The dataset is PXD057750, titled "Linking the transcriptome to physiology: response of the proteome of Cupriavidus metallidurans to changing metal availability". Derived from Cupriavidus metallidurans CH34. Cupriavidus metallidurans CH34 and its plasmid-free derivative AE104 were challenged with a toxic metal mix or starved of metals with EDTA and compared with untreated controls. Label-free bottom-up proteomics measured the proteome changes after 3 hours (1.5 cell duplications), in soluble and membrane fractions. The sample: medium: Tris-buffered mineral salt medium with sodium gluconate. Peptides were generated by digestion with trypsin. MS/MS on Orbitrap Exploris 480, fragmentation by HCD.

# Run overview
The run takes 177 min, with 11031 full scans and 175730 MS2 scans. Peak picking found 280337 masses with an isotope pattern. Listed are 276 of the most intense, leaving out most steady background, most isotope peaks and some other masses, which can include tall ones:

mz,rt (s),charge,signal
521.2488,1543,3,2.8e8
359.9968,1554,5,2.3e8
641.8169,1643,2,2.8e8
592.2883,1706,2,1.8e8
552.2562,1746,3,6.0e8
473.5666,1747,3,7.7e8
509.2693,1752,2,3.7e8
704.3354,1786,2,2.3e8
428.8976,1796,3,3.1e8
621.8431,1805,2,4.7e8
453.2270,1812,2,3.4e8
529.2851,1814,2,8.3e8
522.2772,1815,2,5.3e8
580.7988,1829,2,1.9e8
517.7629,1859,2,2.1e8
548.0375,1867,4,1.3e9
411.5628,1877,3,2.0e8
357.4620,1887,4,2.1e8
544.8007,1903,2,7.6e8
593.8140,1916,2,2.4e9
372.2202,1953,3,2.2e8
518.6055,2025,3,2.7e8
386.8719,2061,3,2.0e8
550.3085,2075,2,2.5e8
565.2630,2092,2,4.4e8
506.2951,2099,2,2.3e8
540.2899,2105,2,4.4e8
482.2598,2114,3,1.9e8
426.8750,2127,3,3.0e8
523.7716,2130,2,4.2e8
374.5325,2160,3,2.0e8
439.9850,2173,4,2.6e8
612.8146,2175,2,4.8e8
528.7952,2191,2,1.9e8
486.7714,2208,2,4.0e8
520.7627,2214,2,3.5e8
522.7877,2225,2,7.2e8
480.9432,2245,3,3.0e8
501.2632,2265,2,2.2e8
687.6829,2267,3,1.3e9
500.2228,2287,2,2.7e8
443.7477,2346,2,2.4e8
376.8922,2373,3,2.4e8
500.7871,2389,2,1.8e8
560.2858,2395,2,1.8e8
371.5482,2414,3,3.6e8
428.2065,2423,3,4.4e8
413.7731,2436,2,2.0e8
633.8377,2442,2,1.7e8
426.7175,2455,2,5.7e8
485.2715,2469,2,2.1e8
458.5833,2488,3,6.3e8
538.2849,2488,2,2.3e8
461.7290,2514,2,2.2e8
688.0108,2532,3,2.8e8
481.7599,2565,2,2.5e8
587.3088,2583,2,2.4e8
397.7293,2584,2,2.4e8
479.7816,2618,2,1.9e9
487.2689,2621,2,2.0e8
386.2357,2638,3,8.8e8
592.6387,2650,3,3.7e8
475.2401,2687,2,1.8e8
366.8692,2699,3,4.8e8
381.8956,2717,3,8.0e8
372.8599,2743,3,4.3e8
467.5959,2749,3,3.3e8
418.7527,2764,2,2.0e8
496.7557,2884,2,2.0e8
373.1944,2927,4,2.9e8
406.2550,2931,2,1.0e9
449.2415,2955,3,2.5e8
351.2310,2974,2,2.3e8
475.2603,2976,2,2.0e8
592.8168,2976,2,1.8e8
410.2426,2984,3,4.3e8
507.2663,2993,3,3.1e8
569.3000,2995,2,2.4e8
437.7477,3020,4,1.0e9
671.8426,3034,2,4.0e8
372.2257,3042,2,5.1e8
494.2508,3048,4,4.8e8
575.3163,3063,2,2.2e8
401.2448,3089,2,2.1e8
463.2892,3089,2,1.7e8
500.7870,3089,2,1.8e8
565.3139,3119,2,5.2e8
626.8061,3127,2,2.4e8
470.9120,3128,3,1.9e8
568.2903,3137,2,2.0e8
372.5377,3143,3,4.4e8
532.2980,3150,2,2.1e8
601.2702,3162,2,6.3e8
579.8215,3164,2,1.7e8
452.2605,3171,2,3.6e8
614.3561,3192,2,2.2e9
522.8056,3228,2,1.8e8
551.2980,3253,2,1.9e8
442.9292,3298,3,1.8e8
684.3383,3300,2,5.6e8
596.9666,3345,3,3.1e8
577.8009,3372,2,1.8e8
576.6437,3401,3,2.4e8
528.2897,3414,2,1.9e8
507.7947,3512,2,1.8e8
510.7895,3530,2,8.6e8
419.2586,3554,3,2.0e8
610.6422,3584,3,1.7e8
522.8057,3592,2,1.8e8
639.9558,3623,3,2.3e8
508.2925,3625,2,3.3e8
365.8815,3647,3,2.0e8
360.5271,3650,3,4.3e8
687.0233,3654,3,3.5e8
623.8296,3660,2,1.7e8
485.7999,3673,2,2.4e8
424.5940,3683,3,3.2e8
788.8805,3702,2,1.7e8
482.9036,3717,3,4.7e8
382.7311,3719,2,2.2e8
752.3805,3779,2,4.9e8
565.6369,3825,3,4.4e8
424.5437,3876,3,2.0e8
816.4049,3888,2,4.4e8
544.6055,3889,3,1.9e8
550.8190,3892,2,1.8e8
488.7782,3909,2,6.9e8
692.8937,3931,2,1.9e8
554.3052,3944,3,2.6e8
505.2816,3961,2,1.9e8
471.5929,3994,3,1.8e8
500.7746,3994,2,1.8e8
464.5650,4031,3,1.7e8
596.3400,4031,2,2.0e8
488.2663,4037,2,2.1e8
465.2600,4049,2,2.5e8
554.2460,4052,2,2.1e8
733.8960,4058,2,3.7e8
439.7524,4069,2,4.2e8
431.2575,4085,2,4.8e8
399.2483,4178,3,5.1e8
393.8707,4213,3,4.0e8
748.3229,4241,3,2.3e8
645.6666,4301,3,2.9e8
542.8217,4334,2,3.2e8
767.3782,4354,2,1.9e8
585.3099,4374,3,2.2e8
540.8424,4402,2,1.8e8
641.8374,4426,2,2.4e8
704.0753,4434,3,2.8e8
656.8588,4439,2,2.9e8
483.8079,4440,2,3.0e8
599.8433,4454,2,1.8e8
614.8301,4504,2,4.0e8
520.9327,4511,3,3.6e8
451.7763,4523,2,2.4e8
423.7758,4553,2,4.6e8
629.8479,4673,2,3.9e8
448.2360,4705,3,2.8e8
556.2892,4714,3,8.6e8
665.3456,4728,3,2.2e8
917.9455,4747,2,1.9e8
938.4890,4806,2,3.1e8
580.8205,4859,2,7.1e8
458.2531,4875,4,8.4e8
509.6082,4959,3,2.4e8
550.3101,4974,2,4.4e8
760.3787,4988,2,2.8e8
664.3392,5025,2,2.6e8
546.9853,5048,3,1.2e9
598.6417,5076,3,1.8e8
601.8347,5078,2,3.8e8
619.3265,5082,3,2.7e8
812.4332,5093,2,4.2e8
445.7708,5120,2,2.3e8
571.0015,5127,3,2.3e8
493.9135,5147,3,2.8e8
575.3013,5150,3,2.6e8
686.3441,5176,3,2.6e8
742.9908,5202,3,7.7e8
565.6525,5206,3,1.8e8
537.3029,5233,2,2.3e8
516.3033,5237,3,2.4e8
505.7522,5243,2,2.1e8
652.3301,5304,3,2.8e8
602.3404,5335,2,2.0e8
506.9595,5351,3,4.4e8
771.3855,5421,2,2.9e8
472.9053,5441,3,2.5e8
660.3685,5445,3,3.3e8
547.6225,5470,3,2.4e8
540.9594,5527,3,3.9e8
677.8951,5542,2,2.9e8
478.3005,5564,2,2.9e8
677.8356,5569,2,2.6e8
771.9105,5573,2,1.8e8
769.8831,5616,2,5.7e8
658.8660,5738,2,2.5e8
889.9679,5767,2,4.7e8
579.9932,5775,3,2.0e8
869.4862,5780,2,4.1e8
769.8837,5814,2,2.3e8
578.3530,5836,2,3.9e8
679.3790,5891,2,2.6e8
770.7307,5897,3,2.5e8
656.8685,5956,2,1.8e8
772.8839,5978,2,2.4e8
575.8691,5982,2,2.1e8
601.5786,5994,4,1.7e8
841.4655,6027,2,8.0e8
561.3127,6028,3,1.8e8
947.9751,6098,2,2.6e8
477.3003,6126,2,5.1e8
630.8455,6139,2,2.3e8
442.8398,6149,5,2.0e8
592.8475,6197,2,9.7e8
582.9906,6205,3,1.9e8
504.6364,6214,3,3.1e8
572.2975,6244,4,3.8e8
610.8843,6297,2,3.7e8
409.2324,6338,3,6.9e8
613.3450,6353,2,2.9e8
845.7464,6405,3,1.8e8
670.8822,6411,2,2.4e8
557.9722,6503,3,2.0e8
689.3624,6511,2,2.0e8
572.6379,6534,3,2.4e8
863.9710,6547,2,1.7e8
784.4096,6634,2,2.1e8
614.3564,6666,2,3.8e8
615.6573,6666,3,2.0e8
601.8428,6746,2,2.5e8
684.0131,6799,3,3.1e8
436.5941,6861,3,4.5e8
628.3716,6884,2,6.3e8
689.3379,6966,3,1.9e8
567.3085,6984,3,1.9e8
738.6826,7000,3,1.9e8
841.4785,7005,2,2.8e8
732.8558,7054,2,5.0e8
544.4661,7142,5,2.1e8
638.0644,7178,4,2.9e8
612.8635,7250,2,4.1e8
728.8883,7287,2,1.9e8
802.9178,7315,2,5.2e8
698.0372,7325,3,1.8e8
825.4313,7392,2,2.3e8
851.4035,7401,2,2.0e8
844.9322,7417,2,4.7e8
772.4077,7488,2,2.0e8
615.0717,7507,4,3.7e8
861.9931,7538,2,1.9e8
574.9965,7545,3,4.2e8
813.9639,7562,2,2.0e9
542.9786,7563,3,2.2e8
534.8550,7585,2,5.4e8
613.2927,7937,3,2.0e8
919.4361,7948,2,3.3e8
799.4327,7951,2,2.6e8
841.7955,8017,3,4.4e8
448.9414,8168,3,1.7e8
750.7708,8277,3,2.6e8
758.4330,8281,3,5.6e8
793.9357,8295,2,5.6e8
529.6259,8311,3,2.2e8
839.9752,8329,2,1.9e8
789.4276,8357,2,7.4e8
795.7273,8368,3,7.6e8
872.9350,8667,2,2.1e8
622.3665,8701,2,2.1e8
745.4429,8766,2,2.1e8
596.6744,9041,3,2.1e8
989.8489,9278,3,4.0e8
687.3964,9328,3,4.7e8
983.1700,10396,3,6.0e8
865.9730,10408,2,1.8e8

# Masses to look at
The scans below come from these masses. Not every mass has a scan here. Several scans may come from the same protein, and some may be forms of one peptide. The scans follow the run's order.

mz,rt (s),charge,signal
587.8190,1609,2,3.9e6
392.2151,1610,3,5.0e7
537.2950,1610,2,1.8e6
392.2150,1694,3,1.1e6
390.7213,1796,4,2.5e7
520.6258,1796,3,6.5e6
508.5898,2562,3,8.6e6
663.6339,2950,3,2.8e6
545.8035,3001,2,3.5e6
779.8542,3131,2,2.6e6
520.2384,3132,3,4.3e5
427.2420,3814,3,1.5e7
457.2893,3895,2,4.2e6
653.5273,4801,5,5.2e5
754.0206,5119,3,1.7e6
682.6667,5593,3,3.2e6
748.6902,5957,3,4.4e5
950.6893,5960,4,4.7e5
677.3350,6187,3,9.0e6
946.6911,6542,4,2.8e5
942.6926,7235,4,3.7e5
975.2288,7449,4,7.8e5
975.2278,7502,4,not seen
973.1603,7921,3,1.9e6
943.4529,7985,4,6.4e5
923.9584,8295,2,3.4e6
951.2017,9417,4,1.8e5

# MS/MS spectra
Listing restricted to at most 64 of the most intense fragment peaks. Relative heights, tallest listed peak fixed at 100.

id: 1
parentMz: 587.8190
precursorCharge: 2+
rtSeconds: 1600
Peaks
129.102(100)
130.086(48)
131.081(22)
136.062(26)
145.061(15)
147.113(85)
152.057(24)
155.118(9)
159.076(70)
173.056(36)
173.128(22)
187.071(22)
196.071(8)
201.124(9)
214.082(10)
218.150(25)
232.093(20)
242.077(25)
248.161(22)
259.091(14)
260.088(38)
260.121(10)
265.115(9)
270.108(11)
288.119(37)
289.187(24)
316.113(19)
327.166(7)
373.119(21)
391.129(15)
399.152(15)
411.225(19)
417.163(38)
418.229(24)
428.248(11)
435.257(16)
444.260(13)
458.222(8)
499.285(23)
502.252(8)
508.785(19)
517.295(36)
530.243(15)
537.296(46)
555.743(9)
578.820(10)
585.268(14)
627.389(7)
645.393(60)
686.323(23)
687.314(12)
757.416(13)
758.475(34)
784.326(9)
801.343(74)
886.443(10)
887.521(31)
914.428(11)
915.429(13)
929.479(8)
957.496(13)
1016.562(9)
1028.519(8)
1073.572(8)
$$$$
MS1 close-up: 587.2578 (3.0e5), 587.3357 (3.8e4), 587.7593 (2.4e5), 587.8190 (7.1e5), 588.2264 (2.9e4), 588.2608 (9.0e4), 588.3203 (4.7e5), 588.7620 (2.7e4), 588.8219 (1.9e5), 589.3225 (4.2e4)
Rank 1: TGEEIKVEAAK, probability 99%
Protein: Histone-like DNA-binding protein (HU) (hup, Q1LHG6)
Annotation:
147.113,y1
218.150,y2
289.187,y3
418.229,y4
517.295,y5
645.393,y6
758.475,y7
887.521,y8
444.260,y8²⁺
1016.562,y9
508.785,y9²⁺
1073.572,y10
537.296,y10²⁺
159.076,b2
288.119,b3
417.163,b4
530.243,b5
757.416,b7
886.443,b8
957.496,b9
1028.519,b10
129.102,y1-H2O
130.086,y1-NH3
201.124,y2-NH3
499.285,y5-H2O
627.389,y6-H2O
435.257,y8-H2O²⁺
270.108,b3-H2O
399.152,b4-H2O
131.081,a2
260.121,a3
502.252,a5
578.820,precursor-H2O²⁺
187.071,GE internal
259.091,EE internal
316.113,GEE internal
428.248,KVEA internal

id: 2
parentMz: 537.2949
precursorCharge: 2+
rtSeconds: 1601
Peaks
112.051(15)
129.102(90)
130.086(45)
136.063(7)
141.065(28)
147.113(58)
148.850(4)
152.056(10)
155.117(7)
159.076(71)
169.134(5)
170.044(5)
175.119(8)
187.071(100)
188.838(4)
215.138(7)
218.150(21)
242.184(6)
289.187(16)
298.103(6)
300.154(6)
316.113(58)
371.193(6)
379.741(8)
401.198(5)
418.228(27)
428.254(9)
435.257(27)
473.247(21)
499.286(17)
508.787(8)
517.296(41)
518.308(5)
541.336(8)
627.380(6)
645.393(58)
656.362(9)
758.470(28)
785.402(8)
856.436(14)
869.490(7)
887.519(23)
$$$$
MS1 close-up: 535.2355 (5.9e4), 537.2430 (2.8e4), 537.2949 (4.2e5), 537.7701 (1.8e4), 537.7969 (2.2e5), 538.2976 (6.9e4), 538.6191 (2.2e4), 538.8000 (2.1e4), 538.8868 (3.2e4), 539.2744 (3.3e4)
Against scan 1, the neutral mass is about 101.05 Da lighter. The two peak together, so the shorter may have broken off the longer in the ion source. Recurring here: scan 1's y2, y3, y4, y5, y6, y7, y8 and y9²⁺. Shifted by that mass: that scan's b3 to 187.071 (b2 here), b4 to 316.113 (b3 here), b7 to 656.362 (b6 here), b8 to 785.402 (b7 here), b9 to 856.436 (b8 here).
Rank 1: GEEIKVEAAK, probability 99%
Protein: Histone-like DNA-binding protein (HU) (hup, Q1LHG6)
Annotation:
147.113,y1
218.150,y2
289.187,y3
418.228,y4
517.296,y5
645.393,y6
758.470,y7
379.741,y7²⁺
887.519,y8
508.787,y9²⁺
187.071,b2
316.113,b3
656.362,b6
785.402,b7
856.436,b8
129.102,y1-H2O
130.086,y1-NH3
401.198,y4-NH3
499.286,y5-H2O
627.380,y6-H2O
435.257,y8-H2O²⁺
298.103,b3-H2O
159.076,a2
242.184,IK internal
300.154,VEA internal
371.193,VEAA internal

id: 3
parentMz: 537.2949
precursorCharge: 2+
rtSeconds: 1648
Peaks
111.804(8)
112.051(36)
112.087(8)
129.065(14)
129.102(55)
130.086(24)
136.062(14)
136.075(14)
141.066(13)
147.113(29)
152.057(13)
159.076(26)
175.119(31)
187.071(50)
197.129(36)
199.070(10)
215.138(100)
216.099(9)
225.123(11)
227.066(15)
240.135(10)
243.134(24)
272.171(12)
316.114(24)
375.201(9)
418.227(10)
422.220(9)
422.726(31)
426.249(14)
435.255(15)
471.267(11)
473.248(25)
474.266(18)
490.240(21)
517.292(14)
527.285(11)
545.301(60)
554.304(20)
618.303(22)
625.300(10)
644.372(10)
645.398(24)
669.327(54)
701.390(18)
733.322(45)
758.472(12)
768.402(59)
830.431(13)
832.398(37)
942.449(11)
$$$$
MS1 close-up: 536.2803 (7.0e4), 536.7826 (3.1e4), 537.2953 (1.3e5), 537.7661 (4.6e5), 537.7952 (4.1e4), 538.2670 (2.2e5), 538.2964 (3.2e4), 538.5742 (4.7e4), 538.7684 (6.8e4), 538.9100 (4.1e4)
Same precursor as scan 2. Shared peaks include that scan's b2, b3, y1, y4, y5, y6 and y7.
Rank 1: GEEIKVEAAK, probability 99%
Protein: Histone-like DNA-binding protein (HU) (hup, Q1LHG6)
Annotation:
147.113,y1
418.227,y4
517.292,y5
645.398,y6
758.472,y7
187.071,b2
316.114,b3
129.102,y1-H2O
130.086,y1-NH3
435.255,y8-H2O²⁺
159.076,a2

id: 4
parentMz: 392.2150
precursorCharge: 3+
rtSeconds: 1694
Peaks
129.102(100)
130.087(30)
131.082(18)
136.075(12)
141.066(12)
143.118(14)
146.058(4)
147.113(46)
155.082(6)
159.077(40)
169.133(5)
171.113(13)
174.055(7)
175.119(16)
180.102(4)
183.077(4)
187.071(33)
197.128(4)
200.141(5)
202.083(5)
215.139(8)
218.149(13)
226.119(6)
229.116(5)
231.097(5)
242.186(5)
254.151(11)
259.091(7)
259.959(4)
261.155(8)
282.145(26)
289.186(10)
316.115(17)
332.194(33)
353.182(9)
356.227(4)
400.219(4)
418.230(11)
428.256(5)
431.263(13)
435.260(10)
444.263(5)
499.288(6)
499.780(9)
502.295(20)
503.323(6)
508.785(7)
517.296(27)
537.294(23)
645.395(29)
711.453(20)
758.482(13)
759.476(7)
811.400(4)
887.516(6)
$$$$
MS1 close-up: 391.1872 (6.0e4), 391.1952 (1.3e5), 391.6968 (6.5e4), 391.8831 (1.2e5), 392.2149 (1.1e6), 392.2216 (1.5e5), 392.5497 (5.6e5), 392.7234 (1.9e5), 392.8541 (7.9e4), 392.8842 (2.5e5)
The same neutral mass as scan 1, in a different charge state, but 2 min later. Recurring here: scan 1's y4, y5, y6, y7, y8, y8²⁺, y9²⁺ and y10²⁺.
Rank 1: TGEEIKVEAAK, probability 99%
Protein: Histone-like DNA-binding protein (HU) (hup, Q1LHG6)
Annotation:
147.113,y1
218.149,y2
289.186,y3
418.230,y4
517.296,y5
645.395,y6
758.482,y7
887.516,y8
444.263,y8²⁺
508.785,y9²⁺
537.294,y10²⁺
159.077,b2
129.102,y1-H2O
130.087,y1-NH3
200.141,y2-H2O
400.219,y4-H2O
499.288,y5-H2O
435.260,y8-H2O²⁺
499.780,y9-H2O²⁺
141.066,b2-H2O
131.082,a2
187.071,GE internal
229.116,VE internal
231.097,EE-CO internal
242.186,IK internal
259.091,EE internal
316.115,GEE internal

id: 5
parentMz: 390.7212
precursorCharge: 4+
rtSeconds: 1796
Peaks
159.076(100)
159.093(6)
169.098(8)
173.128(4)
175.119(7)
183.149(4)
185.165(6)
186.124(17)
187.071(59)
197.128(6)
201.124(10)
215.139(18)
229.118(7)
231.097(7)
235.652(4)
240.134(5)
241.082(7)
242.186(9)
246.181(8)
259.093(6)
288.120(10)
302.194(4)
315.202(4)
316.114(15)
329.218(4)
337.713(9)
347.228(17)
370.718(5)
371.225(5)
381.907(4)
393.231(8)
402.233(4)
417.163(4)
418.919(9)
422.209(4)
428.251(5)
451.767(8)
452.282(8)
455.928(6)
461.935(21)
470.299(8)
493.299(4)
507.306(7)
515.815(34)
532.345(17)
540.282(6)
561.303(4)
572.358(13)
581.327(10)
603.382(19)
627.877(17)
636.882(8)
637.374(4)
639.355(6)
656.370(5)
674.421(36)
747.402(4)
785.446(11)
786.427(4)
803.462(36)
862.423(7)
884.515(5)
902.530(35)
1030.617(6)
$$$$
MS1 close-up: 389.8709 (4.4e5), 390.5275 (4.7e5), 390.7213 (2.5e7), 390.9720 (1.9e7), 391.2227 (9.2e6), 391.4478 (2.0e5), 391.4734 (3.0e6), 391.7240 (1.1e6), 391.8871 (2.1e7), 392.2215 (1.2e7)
Against scan 1, the neutral mass is about 385.23 Da heavier. Shared peaks include that scan's b2, b3 and b4. Moved by the same mass: scan 1's y1 to 532.345 (y4 here), y2 to 603.382 (y5 here), y3 to 674.421 (y6 here), y4 to 803.462 (y7 here), y5 to 902.530 (y8 here).
Rank 1: TGEEIKVEAAK[Carbamidomethyl]TVK, probability 90%
Protein: Histone-like DNA-binding protein (HU) (hup, Q1LHG6)
Annotation:
246.181,y2
347.228,y3
532.345,y4
603.382,y5
302.194,y5²⁺
674.421,y6
337.713,y6²⁺
803.462,y7
402.233,y7²⁺
902.530,y8
451.767,y8²⁺
1030.617,y9
515.815,y9²⁺
572.358,y10²⁺
381.907,y10³⁺
636.882,y11²⁺
159.076,b2
288.120,b3
417.163,b4
329.218,y3-H2O
785.446,y7-H2O
786.427,y7-NH3
393.231,y7-H2O²⁺
884.515,y8-H2O
507.306,y9-NH3²⁺
627.877,y11-H2O²⁺
173.128,TV-CO internal
187.071,GE internal
201.124,TV internal
229.118,VE internal
231.097,EE-CO internal
241.082,EE-H2O internal
242.186,IK internal
259.093,EE internal
316.114,GEE internal
428.251,KVEA internal
470.299,EIKV internal

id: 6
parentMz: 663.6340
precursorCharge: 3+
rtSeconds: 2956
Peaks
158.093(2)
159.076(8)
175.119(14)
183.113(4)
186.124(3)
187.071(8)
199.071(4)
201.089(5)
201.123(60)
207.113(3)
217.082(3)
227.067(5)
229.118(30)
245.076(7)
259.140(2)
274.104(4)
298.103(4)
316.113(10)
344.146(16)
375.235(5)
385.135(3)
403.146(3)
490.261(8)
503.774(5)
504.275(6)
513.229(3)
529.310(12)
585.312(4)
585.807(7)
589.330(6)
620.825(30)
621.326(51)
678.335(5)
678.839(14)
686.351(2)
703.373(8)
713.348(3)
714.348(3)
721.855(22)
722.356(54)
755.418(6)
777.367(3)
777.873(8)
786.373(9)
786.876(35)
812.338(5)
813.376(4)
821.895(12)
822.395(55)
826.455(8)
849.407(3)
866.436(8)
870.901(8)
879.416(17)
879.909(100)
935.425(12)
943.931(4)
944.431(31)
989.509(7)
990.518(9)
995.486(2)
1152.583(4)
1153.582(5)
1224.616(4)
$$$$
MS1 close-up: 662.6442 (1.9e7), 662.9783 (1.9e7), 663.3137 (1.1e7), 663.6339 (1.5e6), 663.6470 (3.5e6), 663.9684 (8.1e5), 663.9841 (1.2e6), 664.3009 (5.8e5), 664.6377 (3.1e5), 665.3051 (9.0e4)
Rank 1: EDGKTPSDYEYNVDVTR isolated at M+1, probability 90%
Protein: Fructose-1,6-bisphosphate aldolase (cbbA3, Q1LR37)
Annotation:
175.119,y1
375.235,y3
490.261,y4
589.330,y5
703.373,y6
866.436,y7
995.486,y8
245.076,b2
158.093,y1-NH3
259.140,y2-NH3
686.351,y6-NH3
849.407,y7-NH3
227.067,b2-H2O
513.229,b5-H2O
812.338,b8-H2O
217.082,a2
274.104,a3

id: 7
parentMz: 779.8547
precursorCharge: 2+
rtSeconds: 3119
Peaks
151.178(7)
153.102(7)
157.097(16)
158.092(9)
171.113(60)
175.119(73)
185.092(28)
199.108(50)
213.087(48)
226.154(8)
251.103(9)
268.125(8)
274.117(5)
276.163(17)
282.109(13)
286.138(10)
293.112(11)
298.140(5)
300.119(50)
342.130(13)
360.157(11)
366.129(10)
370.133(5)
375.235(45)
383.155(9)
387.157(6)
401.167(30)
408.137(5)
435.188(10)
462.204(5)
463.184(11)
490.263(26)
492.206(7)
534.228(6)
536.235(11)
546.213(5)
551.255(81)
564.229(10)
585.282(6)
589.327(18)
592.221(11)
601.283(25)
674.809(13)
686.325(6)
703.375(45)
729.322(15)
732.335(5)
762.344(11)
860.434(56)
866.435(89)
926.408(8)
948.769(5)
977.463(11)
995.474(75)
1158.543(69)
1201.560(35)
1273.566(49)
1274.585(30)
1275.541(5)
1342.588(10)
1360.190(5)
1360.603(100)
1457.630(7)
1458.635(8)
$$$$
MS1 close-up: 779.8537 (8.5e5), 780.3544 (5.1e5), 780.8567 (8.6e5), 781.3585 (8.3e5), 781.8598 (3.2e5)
Rank 1: TPSDYEYNVDVTR, probability 99%
Protein: Fructose-1,6-bisphosphate aldolase (cbbA3, Q1LR37)
Annotation:
175.119,y1
276.163,y2
375.235,y3
490.263,y4
589.327,y5
703.375,y6
866.435,y7
995.474,y8
1158.543,y9
1273.566,y10
1360.603,y11
1457.630,y12
729.322,y12²⁺
199.108,b2
286.138,b3
401.167,b4
564.229,b5
158.092,y1-NH3
977.463,y8-H2O
1342.588,y11-H2O
268.125,b3-H2O
383.155,b4-H2O
546.213,b5-H2O
171.113,a2
536.235,a5
157.097,PS-CO internal
185.092,PS internal
282.109,PSD-H2O internal
293.112,YE internal
300.119,PSD internal
366.129,SDY internal
408.137,DYE internal
463.184,PSDY internal
492.206,YNVD internal
592.221,PSDYE internal
1458.635,y12+i

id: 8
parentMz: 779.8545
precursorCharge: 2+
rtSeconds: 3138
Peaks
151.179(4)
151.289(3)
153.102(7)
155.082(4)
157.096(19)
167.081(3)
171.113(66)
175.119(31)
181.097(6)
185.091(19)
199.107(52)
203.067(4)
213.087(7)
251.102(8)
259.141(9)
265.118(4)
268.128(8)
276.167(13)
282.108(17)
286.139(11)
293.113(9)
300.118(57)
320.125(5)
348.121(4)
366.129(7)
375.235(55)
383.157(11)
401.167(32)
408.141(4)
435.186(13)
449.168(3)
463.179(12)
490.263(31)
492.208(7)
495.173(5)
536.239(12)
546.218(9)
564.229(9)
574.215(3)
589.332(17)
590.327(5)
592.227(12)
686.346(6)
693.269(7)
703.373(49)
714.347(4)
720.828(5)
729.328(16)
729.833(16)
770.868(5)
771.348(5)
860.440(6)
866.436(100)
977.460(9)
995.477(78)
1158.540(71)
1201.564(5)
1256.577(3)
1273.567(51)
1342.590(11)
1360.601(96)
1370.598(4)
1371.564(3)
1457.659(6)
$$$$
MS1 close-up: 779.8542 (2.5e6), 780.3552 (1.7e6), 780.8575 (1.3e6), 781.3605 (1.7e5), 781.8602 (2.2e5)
Same precursor as scan 7 and at about the same time. Shared peaks include scan 7's y6, y7, y8, y9, y10, y11, y12 and y12²⁺.
Rank 1: TPSDYEYNVDVTR, probability 99%
Protein: Fructose-1,6-bisphosphate aldolase (cbbA3, Q1LR37)
Annotation:
175.119,y1
276.167,y2
375.235,y3
490.263,y4
589.332,y5
703.373,y6
866.436,y7
995.477,y8
1158.540,y9
1273.567,y10
1360.601,y11
1457.659,y12
729.328,y12²⁺
199.107,b2
286.139,b3
401.167,b4
564.229,b5
693.269,b6
259.141,y2-NH3
686.346,y6-NH3
977.460,y8-H2O
1342.590,y11-H2O
181.097,b2-H2O
268.128,b3-H2O
383.157,b4-H2O
546.218,b5-H2O
171.113,a2
771.348,precursor-NH3²⁺
157.096,PS-CO internal
167.081,PS-H2O internal
185.091,PS internal
203.067,SD internal
265.118,YE-CO internal
282.108,PSD-H2O internal
293.113,YE internal
300.118,PSD internal
348.121,SDY-H2O internal
366.129,SDY internal
408.141,DYE internal
463.179,PSDY internal
492.208,YNVD internal
495.173,SDYE internal
592.227,PSDYE internal
729.833,y12²⁺+i

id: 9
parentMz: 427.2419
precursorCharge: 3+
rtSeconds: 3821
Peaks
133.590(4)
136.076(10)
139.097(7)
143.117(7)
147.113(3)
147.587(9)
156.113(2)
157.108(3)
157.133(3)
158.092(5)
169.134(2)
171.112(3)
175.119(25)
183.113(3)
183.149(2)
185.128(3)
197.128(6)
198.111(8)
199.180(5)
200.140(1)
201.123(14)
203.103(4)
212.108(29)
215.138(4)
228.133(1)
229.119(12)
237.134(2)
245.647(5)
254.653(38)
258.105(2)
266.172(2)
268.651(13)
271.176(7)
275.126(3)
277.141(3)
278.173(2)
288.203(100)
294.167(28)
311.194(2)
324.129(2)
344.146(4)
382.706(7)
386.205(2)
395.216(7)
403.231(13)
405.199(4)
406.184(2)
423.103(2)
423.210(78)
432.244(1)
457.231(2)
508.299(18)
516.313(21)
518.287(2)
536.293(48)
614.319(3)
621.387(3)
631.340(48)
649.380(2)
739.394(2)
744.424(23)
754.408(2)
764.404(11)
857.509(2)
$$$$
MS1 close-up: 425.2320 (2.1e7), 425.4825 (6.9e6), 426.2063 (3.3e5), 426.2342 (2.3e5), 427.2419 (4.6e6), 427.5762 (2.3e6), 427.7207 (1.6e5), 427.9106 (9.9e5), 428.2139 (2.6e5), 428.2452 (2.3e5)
Rank 1: RHEIIDLDLR, probability 99%
Protein: 7-cyano-7-deazaguanine synthase (queC, Q1LJY1)
Annotation:
175.119,y1
288.203,y2
403.231,y3
516.313,y4
631.340,y5
744.424,y6
857.509,y7
294.167,b2
147.587,b2²⁺
423.210,b3
212.108,b3²⁺
536.293,b4
268.651,b4²⁺
649.380,b5
764.404,b6
382.706,b6²⁺
157.108,y1-H2O
158.092,y1-NH3
271.176,y2-NH3
386.205,y3-NH3
614.319,y5-NH3
277.141,b2-NH3
405.199,b3-H2O
406.184,b3-NH3
203.103,b3-H2O²⁺
518.287,b4-H2O
266.172,a2
395.216,a3
508.299,a4
621.387,a5
201.123,ID-CO internal
229.119,ID internal
344.146,DLD internal
457.231,IDLD internal

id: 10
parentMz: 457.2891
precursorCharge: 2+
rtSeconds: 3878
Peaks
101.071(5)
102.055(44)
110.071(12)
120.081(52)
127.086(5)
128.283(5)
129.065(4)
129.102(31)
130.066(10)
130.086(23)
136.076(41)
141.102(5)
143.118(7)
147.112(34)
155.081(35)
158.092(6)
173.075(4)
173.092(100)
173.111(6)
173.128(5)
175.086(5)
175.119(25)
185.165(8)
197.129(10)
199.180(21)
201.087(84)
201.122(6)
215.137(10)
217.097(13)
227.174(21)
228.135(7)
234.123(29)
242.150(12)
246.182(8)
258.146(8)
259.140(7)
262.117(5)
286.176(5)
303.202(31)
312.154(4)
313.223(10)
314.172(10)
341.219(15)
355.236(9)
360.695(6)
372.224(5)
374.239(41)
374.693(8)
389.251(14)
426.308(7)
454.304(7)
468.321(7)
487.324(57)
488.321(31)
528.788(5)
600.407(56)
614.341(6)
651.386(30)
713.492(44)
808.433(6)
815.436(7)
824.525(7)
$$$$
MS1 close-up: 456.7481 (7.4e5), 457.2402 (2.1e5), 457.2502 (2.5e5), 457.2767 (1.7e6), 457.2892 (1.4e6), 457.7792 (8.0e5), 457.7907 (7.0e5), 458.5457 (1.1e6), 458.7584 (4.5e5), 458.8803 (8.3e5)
Rank 1: AEIILAGVK, probability 99%
Protein: 7-cyano-7-deazaguanine synthase (queC, Q1LJY1)
Annotation:
147.112,y1
246.182,y2
303.202,y3
374.239,y4
487.324,y5
600.407,y6
713.492,y7
201.087,b2
314.172,b3
129.102,y1-H2O
130.086,y1-NH3
824.525,y8-H2O
173.092,a2
286.176,a3
101.071,AG-CO internal
129.065,AG internal
199.180,II-CO internal
227.174,II internal
228.135,AGV internal
242.150,LAG internal
341.219,LAGV internal
355.236,ILAG internal
102.055,E immonium

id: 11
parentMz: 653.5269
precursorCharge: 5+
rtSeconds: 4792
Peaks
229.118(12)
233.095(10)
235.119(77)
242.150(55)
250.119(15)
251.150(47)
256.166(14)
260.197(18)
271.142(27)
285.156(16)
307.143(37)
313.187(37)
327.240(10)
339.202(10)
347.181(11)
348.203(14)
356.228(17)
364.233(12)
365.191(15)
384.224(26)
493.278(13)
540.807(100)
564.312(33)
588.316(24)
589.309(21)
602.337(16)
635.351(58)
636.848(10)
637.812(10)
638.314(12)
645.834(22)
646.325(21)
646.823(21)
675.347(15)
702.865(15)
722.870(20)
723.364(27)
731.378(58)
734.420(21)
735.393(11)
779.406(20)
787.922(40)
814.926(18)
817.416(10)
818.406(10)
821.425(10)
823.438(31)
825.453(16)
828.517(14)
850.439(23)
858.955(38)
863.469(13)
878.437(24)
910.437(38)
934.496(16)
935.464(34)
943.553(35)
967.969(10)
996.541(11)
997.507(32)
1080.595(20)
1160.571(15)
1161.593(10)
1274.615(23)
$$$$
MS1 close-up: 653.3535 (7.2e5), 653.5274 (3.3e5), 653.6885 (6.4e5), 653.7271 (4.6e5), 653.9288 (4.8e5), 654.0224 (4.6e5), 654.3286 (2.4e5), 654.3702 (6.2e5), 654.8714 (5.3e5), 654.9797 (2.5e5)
Rank 1: HLIEAAVEAYPHIPVVM[Oxidation]HQDHGQSPAIC[Carbamidomethyl]K, probability 90%
Protein: Fructose-1,6-bisphosphate aldolase (cbbA3, Q1LR37)
Annotation:
307.143,y2
588.316,y5
675.347,y6
910.437,y16²⁺
251.150,b2
364.233,b3
493.278,b4
564.312,b5
635.351,b6
734.420,b7
863.469,b8
934.496,b9
878.437,y16-CH4SO²⁺
242.150,AAV internal
348.203,PHI internal

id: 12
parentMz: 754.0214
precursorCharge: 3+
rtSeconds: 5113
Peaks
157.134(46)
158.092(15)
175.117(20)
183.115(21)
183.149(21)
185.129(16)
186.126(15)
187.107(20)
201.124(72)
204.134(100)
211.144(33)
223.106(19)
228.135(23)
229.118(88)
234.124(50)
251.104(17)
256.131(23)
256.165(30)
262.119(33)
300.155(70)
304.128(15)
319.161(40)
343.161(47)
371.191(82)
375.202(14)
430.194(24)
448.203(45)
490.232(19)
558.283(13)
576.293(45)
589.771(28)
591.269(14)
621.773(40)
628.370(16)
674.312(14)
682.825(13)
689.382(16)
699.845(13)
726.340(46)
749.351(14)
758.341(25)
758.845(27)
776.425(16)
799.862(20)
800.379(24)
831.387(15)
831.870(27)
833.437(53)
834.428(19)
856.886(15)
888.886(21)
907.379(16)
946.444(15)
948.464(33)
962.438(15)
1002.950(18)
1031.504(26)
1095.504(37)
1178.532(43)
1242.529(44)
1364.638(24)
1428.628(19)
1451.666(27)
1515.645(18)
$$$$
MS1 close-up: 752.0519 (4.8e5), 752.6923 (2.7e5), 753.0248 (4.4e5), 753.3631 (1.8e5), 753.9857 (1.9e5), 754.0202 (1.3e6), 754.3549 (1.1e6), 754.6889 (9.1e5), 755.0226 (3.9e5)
Rank 1: AAIDLNFSSVM[Oxidation]M[Oxidation]DGSLKEDGK, probability 99%
Protein: Fructose-1,6-bisphosphate aldolase (cbbA3, Q1LR37)
Annotation:
204.134,y2
319.161,y3
448.203,y4
576.293,y5
689.382,y6
776.425,y7
833.437,y8
948.464,y9
1095.504,y10
1242.529,y11
621.773,y11²⁺
1428.628,y13
1515.645,y14
758.341,y14²⁺
831.870,y15²⁺
888.886,y16²⁺
1002.950,y18²⁺
256.165,b3
371.191,b4
187.107,y2-NH3
430.194,y4-H2O
558.283,y5-H2O
1031.504,y10-CH4SO
1178.532,y11-CH4SO
589.771,y11-CH4SO²⁺
1364.638,y13-CH4SO
1451.666,y14-CH4SO
726.340,y14-CH4SO²⁺
962.438,b18-H2O²⁺
157.134,AI-CO internal
183.115,SL-H2O internal
185.129,AI internal
201.124,SL internal
228.135,LN internal
229.118,ID internal
234.124,NF-CO internal
262.119,NF internal
300.155,AID internal
343.161,DLN internal
375.202,LNF internal
490.232,DLNF internal
758.845,y14²⁺+i

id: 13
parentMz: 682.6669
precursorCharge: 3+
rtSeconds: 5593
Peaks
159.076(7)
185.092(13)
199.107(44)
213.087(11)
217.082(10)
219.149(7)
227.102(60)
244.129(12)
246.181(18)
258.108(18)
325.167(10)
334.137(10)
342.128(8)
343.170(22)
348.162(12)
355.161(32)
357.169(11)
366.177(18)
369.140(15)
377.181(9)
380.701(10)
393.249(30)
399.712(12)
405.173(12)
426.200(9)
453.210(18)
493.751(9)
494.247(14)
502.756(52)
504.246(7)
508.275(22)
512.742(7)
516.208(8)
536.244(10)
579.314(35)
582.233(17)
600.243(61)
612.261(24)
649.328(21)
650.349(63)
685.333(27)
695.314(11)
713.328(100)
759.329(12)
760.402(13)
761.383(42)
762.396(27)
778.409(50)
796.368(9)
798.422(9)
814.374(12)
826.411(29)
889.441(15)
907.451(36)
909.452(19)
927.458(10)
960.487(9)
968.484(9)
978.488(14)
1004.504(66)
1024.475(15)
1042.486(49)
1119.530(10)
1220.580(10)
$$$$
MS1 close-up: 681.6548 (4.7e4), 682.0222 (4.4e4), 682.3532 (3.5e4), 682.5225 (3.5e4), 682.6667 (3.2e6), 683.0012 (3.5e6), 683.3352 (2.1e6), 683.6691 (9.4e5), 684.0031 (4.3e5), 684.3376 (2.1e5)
Rank 1: LDHSM[Oxidation]LLTDPEQAADFVK, probability 99%
Protein: Fructose-1,6-bisphosphate aldolase (cbbA3, Q1LR37)
Annotation:
246.181,y2
393.249,y3
508.275,y4
579.314,y5
650.349,y6
778.409,y7
907.451,y8
1004.504,y9
502.756,y9²⁺
1119.530,y10
1220.580,y11
366.177,b3
453.210,b4
600.243,b5
713.328,b6
357.169,b6²⁺
826.411,b7
927.458,b8
1042.486,b9
760.402,y7-H2O
761.383,y7-NH3
380.701,y7-H2O²⁺
889.441,y8-H2O
493.751,y9-H2O²⁺
494.247,y9-NH3²⁺
536.244,b5-CH4SO
582.233,b5-H2O
649.328,b6-CH4SO
695.314,b6-H2O
978.488,b9-CH4SO
1024.475,b9-H2O
512.742,b9-H2O²⁺
685.333,a6
798.422,a7
185.092,DP-CO internal
199.107,PE-CO internal
213.087,DP internal
217.082,TD internal
227.102,PE internal
258.108,EQ internal
334.137,ADF internal
342.128,DPE internal
355.161,PEQ internal
405.173,AADF internal
426.200,PEQA internal
612.261,PEQAAD internal

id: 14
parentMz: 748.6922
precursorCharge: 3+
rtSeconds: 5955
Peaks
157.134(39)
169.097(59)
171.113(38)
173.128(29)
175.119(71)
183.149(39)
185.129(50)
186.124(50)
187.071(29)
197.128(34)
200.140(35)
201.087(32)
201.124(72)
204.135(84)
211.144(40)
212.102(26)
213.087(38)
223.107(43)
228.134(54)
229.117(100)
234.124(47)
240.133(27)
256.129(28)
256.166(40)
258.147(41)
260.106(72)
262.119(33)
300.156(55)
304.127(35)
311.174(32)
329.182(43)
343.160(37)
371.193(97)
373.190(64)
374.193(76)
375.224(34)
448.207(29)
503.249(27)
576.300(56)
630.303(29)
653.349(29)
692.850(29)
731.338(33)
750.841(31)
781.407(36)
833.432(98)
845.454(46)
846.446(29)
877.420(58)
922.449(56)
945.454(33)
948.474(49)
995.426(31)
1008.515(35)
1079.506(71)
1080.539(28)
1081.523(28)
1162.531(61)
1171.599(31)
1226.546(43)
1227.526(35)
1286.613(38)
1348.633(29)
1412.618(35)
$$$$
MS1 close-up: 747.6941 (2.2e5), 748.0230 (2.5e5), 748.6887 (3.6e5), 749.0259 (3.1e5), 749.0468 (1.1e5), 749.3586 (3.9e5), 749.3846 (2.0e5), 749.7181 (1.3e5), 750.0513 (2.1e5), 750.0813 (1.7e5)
Against scan 12, the neutral mass is about 15.99 Da lighter. Recurring here: scan 12's b3, b4, y2, y4, y5, y8 and y9. Moved by the same mass: that scan's y10 to 1079.506, y11 to 1226.546.
Rank 1: AAIDLNFSSVM[Oxidation]MDGSLKEDGK, probability 95%
Protein: Fructose-1,6-bisphosphate aldolase (cbbA3, Q1LR37)
Annotation:
204.135,y2
448.207,y4
576.300,y5
833.432,y8
948.474,y9
1079.506,y10
1226.546,y11
256.166,b3
371.193,b4
186.124,y2-H2O
240.133,GSL-H2O internal
258.147,GSL internal
300.156,AID internal
343.160,DLN internal

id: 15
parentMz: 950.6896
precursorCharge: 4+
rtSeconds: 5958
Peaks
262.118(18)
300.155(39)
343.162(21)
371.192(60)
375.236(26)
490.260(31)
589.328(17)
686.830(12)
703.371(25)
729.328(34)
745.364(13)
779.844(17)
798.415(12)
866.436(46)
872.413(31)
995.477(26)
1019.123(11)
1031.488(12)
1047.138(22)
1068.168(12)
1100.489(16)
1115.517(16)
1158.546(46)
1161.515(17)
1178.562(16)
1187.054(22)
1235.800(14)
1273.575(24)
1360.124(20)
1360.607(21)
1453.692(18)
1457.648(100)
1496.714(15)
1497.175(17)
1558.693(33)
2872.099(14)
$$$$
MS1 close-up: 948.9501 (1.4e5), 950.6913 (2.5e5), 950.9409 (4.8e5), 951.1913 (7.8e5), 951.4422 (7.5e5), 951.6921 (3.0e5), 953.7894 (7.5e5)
Against scan 7, the neutral mass is about 2241.03 Da heavier. Recurring here: that scan's y6, y7, y8, y9, y10, y11, y12 and y12²⁺.
Rank 1: AAIDLNFSSVM[Oxidation]M[Oxidation]DGSLKEDGKTPSDYEYNVDVTR, probability 90%
Protein: Fructose-1,6-bisphosphate aldolase (cbbA3, Q1LR37)
Annotation:
375.236,y3
490.260,y4
589.328,y5
703.371,y6
866.436,y7
995.477,y8
1158.546,y9
1273.575,y10
1360.607,y11
1457.648,y12
729.328,y12²⁺
1558.693,y13
779.844,y13²⁺
872.413,y15²⁺
1187.054,y21²⁺
1019.123,y27³⁺
371.192,b4
1178.562,y21-NH3²⁺
262.118,NF internal
300.155,AID internal
343.162,DLN internal

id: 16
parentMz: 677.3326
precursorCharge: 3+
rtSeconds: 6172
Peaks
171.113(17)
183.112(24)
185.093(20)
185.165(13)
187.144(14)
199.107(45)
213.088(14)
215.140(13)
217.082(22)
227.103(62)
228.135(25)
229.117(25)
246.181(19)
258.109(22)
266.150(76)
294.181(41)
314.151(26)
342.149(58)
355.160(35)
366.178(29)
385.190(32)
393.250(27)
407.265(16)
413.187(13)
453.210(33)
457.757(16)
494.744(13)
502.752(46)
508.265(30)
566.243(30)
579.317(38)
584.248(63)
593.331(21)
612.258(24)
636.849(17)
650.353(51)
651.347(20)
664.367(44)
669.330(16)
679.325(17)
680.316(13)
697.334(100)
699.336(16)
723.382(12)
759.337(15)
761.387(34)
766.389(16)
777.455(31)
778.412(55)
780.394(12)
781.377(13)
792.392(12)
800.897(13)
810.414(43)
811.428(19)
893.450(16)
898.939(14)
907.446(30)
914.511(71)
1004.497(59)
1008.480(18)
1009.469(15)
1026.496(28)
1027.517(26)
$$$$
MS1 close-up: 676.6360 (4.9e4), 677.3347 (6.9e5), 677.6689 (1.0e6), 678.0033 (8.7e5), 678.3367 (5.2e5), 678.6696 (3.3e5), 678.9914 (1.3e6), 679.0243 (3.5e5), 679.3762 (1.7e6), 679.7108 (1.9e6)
Compared with scan 13, this peptide measures about 16.00 Da lighter. Shared peaks include that scan's y2, y3, y5, y6, y7, y8, y9 and y9²⁺. Shifted by that mass: scan 13's b5 to 584.248, b6 to 697.334, b7 to 810.414, b9 to 1026.496.
Rank 1: LDHSMLLTDPEQAADFVK, probability 99%
Protein: Fructose-1,6-bisphosphate aldolase (cbbA3, Q1LR37)
Annotation:
246.181,y2
393.250,y3
579.317,y5
650.353,y6
778.412,y7
907.446,y8
1004.497,y9
502.752,y9²⁺
229.117,b2
366.178,b3
453.210,b4
584.248,b5
697.334,b6
810.414,b7
1026.496,b9
761.387,y7-NH3
780.394,y14-H2O²⁺
566.243,b5-H2O
679.325,b6-H2O
893.450,b8-H2O
1008.480,b9-H2O
185.093,DP-CO internal
187.144,LT-CO internal
199.107,PE-CO internal
213.088,DP internal
215.140,LT internal
217.082,TD internal
227.103,PE internal
258.109,EQ internal
355.160,PEQ internal
612.258,PEQAAD internal

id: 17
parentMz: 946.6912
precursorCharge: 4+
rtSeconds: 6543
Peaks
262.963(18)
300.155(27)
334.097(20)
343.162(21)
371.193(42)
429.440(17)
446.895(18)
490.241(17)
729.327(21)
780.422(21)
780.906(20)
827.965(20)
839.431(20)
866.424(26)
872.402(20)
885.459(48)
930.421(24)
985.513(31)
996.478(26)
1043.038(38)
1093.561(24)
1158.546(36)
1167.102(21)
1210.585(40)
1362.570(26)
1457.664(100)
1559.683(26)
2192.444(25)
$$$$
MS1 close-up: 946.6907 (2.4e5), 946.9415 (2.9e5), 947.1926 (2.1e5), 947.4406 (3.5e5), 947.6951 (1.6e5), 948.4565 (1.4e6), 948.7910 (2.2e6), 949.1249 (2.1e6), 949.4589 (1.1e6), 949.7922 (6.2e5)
Rank 1: AAIDLNFSSVM[Oxidation]MDGSLKEDGKTPSDYEYNVDVTR, probability 30%; AAIDLNFSSVMM[Oxidation]DGSLKEDGKTPSDYEYNVDVTR, probability 30%; something else, probability 40%
Protein: Fructose-1,6-bisphosphate aldolase (cbbA3, Q1LR37), if the peptide is right
Annotation, assuming the first:
866.424,y7
1158.546,y9
1457.664,y12
729.327,y12²⁺
872.402,y15²⁺
371.193,b4
930.421,b26³⁺
300.155,AID internal
343.162,DLN internal

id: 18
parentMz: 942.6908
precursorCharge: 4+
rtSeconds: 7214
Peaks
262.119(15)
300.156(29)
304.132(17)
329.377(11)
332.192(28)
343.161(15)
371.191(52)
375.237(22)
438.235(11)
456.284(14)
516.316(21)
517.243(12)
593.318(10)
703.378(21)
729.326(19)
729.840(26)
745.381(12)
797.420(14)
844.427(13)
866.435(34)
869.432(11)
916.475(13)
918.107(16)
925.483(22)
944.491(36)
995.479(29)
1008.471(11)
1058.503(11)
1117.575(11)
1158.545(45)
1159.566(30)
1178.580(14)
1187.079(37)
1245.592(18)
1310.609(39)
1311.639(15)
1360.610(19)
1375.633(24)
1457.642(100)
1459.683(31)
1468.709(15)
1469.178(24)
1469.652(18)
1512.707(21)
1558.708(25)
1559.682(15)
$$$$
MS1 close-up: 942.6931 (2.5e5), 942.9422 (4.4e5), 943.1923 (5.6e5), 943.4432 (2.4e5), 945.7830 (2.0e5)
Relative to scan 15, the neutral mass is about 32.00 Da lighter. Shared peaks include that scan's y7, y8, y9, y11, y12, y12²⁺, y13 and y21²⁺. Shifted by that mass, divided by the ion's charge: scan 15's y27³⁺ to 1008.471.
Rank 1: AAIDLNFSSVMMDGSLKEDGKTPSDYEYNVDVTR, probability 90%
Protein: Fructose-1,6-bisphosphate aldolase (cbbA3, Q1LR37)
Annotation:
375.237,y3
703.378,y6
866.435,y7
995.479,y8
1158.545,y9
1360.610,y11
1457.642,y12
729.326,y12²⁺
1558.708,y13
1058.503,y18²⁺
1187.079,y21²⁺
1375.633,y24²⁺
1008.471,y27³⁺
371.191,b4
745.381,b7
1459.683,y26-H2O²⁺
262.119,NF internal
300.156,AID internal
343.161,DLN internal

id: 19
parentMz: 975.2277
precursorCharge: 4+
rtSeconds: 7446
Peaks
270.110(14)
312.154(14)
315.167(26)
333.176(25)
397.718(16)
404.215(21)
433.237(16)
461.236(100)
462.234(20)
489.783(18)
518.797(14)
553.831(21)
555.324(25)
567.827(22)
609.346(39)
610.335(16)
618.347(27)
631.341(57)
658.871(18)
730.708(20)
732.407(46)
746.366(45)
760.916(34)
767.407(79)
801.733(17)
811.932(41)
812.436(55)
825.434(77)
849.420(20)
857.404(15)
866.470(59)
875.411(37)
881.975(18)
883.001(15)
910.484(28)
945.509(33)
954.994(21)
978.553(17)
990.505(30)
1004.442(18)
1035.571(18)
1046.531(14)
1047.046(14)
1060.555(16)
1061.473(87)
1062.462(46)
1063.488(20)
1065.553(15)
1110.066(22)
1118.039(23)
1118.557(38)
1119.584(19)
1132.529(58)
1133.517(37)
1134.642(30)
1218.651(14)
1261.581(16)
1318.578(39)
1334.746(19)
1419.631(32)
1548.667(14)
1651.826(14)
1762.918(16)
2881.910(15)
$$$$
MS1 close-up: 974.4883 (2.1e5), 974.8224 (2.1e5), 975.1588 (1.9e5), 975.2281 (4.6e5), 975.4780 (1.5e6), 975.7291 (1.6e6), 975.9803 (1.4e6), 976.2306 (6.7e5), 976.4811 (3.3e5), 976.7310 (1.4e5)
Rank 1: KVVQMAHALGVTVEGELGC[Carbamidomethyl]LGSLETGEAGEEDGIGAEGK, probability 99%
Protein: Fructose-1,6-bisphosphate aldolase (cbbA3, Q1LR37)
Annotation:
333.176,y3
404.215,y4
461.236,y5
631.341,y7
746.366,y8
875.411,y9
1004.442,y10
1061.473,y11
1132.529,y12
1318.578,y14
1419.631,y15
1548.667,y16
397.718,b7²⁺
433.237,b8²⁺
978.553,b9
489.783,b9²⁺
1035.571,b10
1134.642,b11
567.827,b11²⁺
618.347,b12²⁺
1334.746,b13
732.407,b14²⁺
760.916,b15²⁺
825.434,b16²⁺
1762.918,b17
881.975,b17²⁺
910.484,b18²⁺
990.505,b19²⁺
1047.046,b20²⁺
315.167,y3-H2O
857.404,y9-H2O
1218.651,b12-NH3
609.346,b12-H2O²⁺
658.871,b13-H2O²⁺
1110.066,b22-H2O²⁺

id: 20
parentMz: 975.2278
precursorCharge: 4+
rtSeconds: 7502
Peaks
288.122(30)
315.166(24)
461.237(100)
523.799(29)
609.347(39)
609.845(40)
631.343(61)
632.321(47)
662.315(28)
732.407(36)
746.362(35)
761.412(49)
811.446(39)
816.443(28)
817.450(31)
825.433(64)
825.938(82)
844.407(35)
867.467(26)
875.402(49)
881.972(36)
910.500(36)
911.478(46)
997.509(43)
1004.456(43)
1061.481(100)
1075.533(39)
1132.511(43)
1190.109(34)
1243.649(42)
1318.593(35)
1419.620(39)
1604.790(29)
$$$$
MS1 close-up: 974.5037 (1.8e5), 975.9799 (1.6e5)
Same precursor as scan 19. Recurring here: that scan's y7, y8, y9, y10, y11, y12, y14 and y15.
Rank 1: KVVQMAHALGVTVEGELGC[Carbamidomethyl]LGSLETGEAGEEDGIGAEGK, probability 90%
Protein: Fructose-1,6-bisphosphate aldolase (cbbA3, Q1LR37)
Annotation:
461.237,y5
631.343,y7
746.362,y8
875.402,y9
1004.456,y10
1061.481,y11
1132.511,y12
1318.593,y14
1419.620,y15
732.407,b14²⁺
825.433,b16²⁺
881.972,b17²⁺
910.500,b18²⁺
315.166,y3-H2O
609.347,b12-H2O²⁺
609.845,b12-NH3²⁺
816.443,b16-H2O²⁺
288.122,ETG internal
825.938,b16²⁺+i

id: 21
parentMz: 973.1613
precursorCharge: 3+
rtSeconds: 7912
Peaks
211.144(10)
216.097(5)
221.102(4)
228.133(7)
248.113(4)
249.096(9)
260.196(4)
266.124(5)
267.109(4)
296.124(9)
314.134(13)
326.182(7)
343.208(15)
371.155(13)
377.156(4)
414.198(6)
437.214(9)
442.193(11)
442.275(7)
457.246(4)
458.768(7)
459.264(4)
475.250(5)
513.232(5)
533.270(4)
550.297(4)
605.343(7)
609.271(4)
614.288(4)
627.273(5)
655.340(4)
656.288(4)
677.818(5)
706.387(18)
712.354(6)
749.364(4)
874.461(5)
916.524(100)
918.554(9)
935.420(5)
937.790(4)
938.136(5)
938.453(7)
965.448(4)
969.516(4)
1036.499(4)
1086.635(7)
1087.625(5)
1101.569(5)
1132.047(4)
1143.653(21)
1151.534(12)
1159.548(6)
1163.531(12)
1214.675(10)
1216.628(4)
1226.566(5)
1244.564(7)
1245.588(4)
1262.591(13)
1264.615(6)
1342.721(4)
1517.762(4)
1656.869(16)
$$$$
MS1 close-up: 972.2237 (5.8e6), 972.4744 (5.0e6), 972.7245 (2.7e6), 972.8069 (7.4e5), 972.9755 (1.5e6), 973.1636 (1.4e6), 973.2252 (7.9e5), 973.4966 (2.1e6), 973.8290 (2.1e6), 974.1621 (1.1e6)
Rank 1: FGGSALTDDALDVPTDGAAGGIPITYVPAR, probability 90%
Protein: 7-cyano-7-deazaguanine synthase (queC, Q1LJY1)
Annotation:
343.208,y3
442.275,y4
605.343,y5
706.387,y6
916.524,y8
458.768,y8²⁺
1086.635,y10
1143.653,y11
1214.675,y12
1342.721,y14
533.270,b6
935.420,b10
1163.531,b12
1262.591,b13
326.182,y3-NH3
1244.564,b13-H2O
211.144,IP internal
216.097,GSA internal
228.133,GGI internal
296.124,PTD-H2O internal
314.134,PTD internal
371.155,PTDG internal
442.193,PTDGA internal
513.232,PTDGAA internal

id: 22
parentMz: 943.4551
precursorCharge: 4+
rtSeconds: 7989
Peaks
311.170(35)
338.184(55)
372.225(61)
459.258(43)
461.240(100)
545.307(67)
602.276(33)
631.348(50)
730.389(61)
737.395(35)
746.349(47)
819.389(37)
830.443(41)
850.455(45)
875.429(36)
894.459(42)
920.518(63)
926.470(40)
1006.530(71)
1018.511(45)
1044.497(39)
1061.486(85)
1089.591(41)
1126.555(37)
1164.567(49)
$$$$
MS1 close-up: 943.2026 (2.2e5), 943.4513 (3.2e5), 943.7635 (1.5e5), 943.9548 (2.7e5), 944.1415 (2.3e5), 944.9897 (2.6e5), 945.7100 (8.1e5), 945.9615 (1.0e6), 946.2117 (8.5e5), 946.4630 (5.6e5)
Rank 1: VVQMAHALGVTVEGELGC[Carbamidomethyl]LGSLETGEAGEEDGIGAEGK isolated at M+1, probability 60%; something else, probability 40%
Protein: Fructose-1,6-bisphosphate aldolase (cbbA3, Q1LR37), if the peptide is right
Annotation:
461.240,y5
631.348,y7
1061.486,y11
926.470,b18²⁺
1089.591,b11-H2O
545.307,b11-H2O²⁺

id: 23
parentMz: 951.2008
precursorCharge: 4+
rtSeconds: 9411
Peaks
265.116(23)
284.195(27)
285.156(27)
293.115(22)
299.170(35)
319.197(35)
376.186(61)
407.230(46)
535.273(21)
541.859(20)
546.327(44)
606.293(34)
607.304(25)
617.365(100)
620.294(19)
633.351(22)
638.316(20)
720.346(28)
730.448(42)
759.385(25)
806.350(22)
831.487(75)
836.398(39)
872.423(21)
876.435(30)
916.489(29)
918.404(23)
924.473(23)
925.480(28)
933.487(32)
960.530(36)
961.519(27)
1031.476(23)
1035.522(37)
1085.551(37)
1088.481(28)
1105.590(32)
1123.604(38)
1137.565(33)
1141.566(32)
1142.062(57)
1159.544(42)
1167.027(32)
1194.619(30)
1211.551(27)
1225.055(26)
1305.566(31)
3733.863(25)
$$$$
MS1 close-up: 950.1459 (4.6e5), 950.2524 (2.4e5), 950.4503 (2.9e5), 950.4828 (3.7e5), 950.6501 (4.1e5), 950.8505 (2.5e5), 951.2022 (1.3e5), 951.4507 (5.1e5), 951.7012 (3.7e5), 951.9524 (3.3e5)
Rank 1: DLFFGANAVDYSGYPDC[Carbamidomethyl]RPEYVAAYETLANLATK, probability 90%
Protein: 7-cyano-7-deazaguanine synthase (queC, Q1LJY1)
Annotation:
319.197,y3
546.327,y5
617.365,y6
730.448,y7
831.487,y8
960.530,y9
1123.604,y10
633.351,y12²⁺
1035.522,y18²⁺
1141.566,y20²⁺
376.186,b3
836.398,b8
1105.590,y10-H2O
285.156,NAV internal
299.170,LAN internal
1142.062,y20²⁺+i

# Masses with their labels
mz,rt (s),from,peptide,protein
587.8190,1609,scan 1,TGEEIKVEAAK,hup
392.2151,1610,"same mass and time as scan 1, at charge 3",TGEEIKVEAAK,hup
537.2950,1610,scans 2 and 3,GEEIKVEAAK,hup
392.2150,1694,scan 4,TGEEIKVEAAK,hup
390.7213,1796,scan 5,TGEEIKVEAAK[Carbamidomethyl]TVK,hup
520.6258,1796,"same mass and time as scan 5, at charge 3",TGEEIKVEAAK[Carbamidomethyl]TVK,hup
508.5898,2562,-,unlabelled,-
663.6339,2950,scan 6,EDGKTPSDYEYNVDVTR isolated at M+1,cbbA3
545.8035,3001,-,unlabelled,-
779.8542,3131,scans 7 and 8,TPSDYEYNVDVTR,cbbA3
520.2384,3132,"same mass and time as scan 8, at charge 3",TPSDYEYNVDVTR,cbbA3
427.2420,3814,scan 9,RHEIIDLDLR,queC
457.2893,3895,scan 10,AEIILAGVK,queC
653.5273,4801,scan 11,HLIEAAVEAYPHIPVVM[Oxidation]HQDHGQSPAIC[Carbamidomethyl]K,cbbA3
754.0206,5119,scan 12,AAIDLNFSSVM[Oxidation]M[Oxidation]DGSLKEDGK,cbbA3
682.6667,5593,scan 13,LDHSM[Oxidation]LLTDPEQAADFVK,cbbA3
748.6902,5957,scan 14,AAIDLNFSSVM[Oxidation]MDGSLKEDGK,cbbA3
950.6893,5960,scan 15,AAIDLNFSSVM[Oxidation]M[Oxidation]DGSLKEDGKTPSDYEYNVDVTR,cbbA3
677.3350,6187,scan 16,LDHSMLLTDPEQAADFVK,cbbA3
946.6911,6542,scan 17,AAIDLNFSSVM[Oxidation]MDGSLKEDGKTPSDYEYNVDVTR (only a guess),"cbbA3, if the peptide is right"
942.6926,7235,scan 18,AAIDLNFSSVMMDGSLKEDGKTPSDYEYNVDVTR,cbbA3
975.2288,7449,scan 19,KVVQMAHALGVTVEGELGC[Carbamidomethyl]LGSLETGEAGEEDGIGAEGK,cbbA3
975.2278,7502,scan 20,KVVQMAHALGVTVEGELGC[Carbamidomethyl]LGSLETGEAGEEDGIGAEGK,cbbA3
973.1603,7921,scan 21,FGGSALTDDALDVPTDGAAGGIPITYVPAR,queC
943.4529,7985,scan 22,VVQMAHALGVTVEGELGC[Carbamidomethyl]LGSLETGEAGEEDGIGAEGK isolated at M+1 (uncertain),"cbbA3, if the peptide is right"
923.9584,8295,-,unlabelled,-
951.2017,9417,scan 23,DLFFGANAVDYSGYPDC[Carbamidomethyl]RPEYVAAYETLANLATK,queC

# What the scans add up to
- Scans 1, 2, 3, 4 and 5: 3 peptides of Histone-like DNA-binding protein (HU) (hup, Q1LHG6). These scans cover residues 66-79 of its 92 residues.
- Scans 6, 7, 8, 11, 12, 13, 14, 15, 16, 18, 19 and 20: 7 peptides of Fructose-1,6-bisphosphate aldolase (cbbA3, Q1LR37). These scans cover residues 64-183 of its 354 residues. Scans 17 and 22 may belong here too.
- Scans 9, 10, 21 and 23: 4 peptides of 7-cyano-7-deazaguanine synthase (queC, Q1LJY1). These scans cover residues 58-67, 69-98, 117-150 and 170-178 of its 227 residues.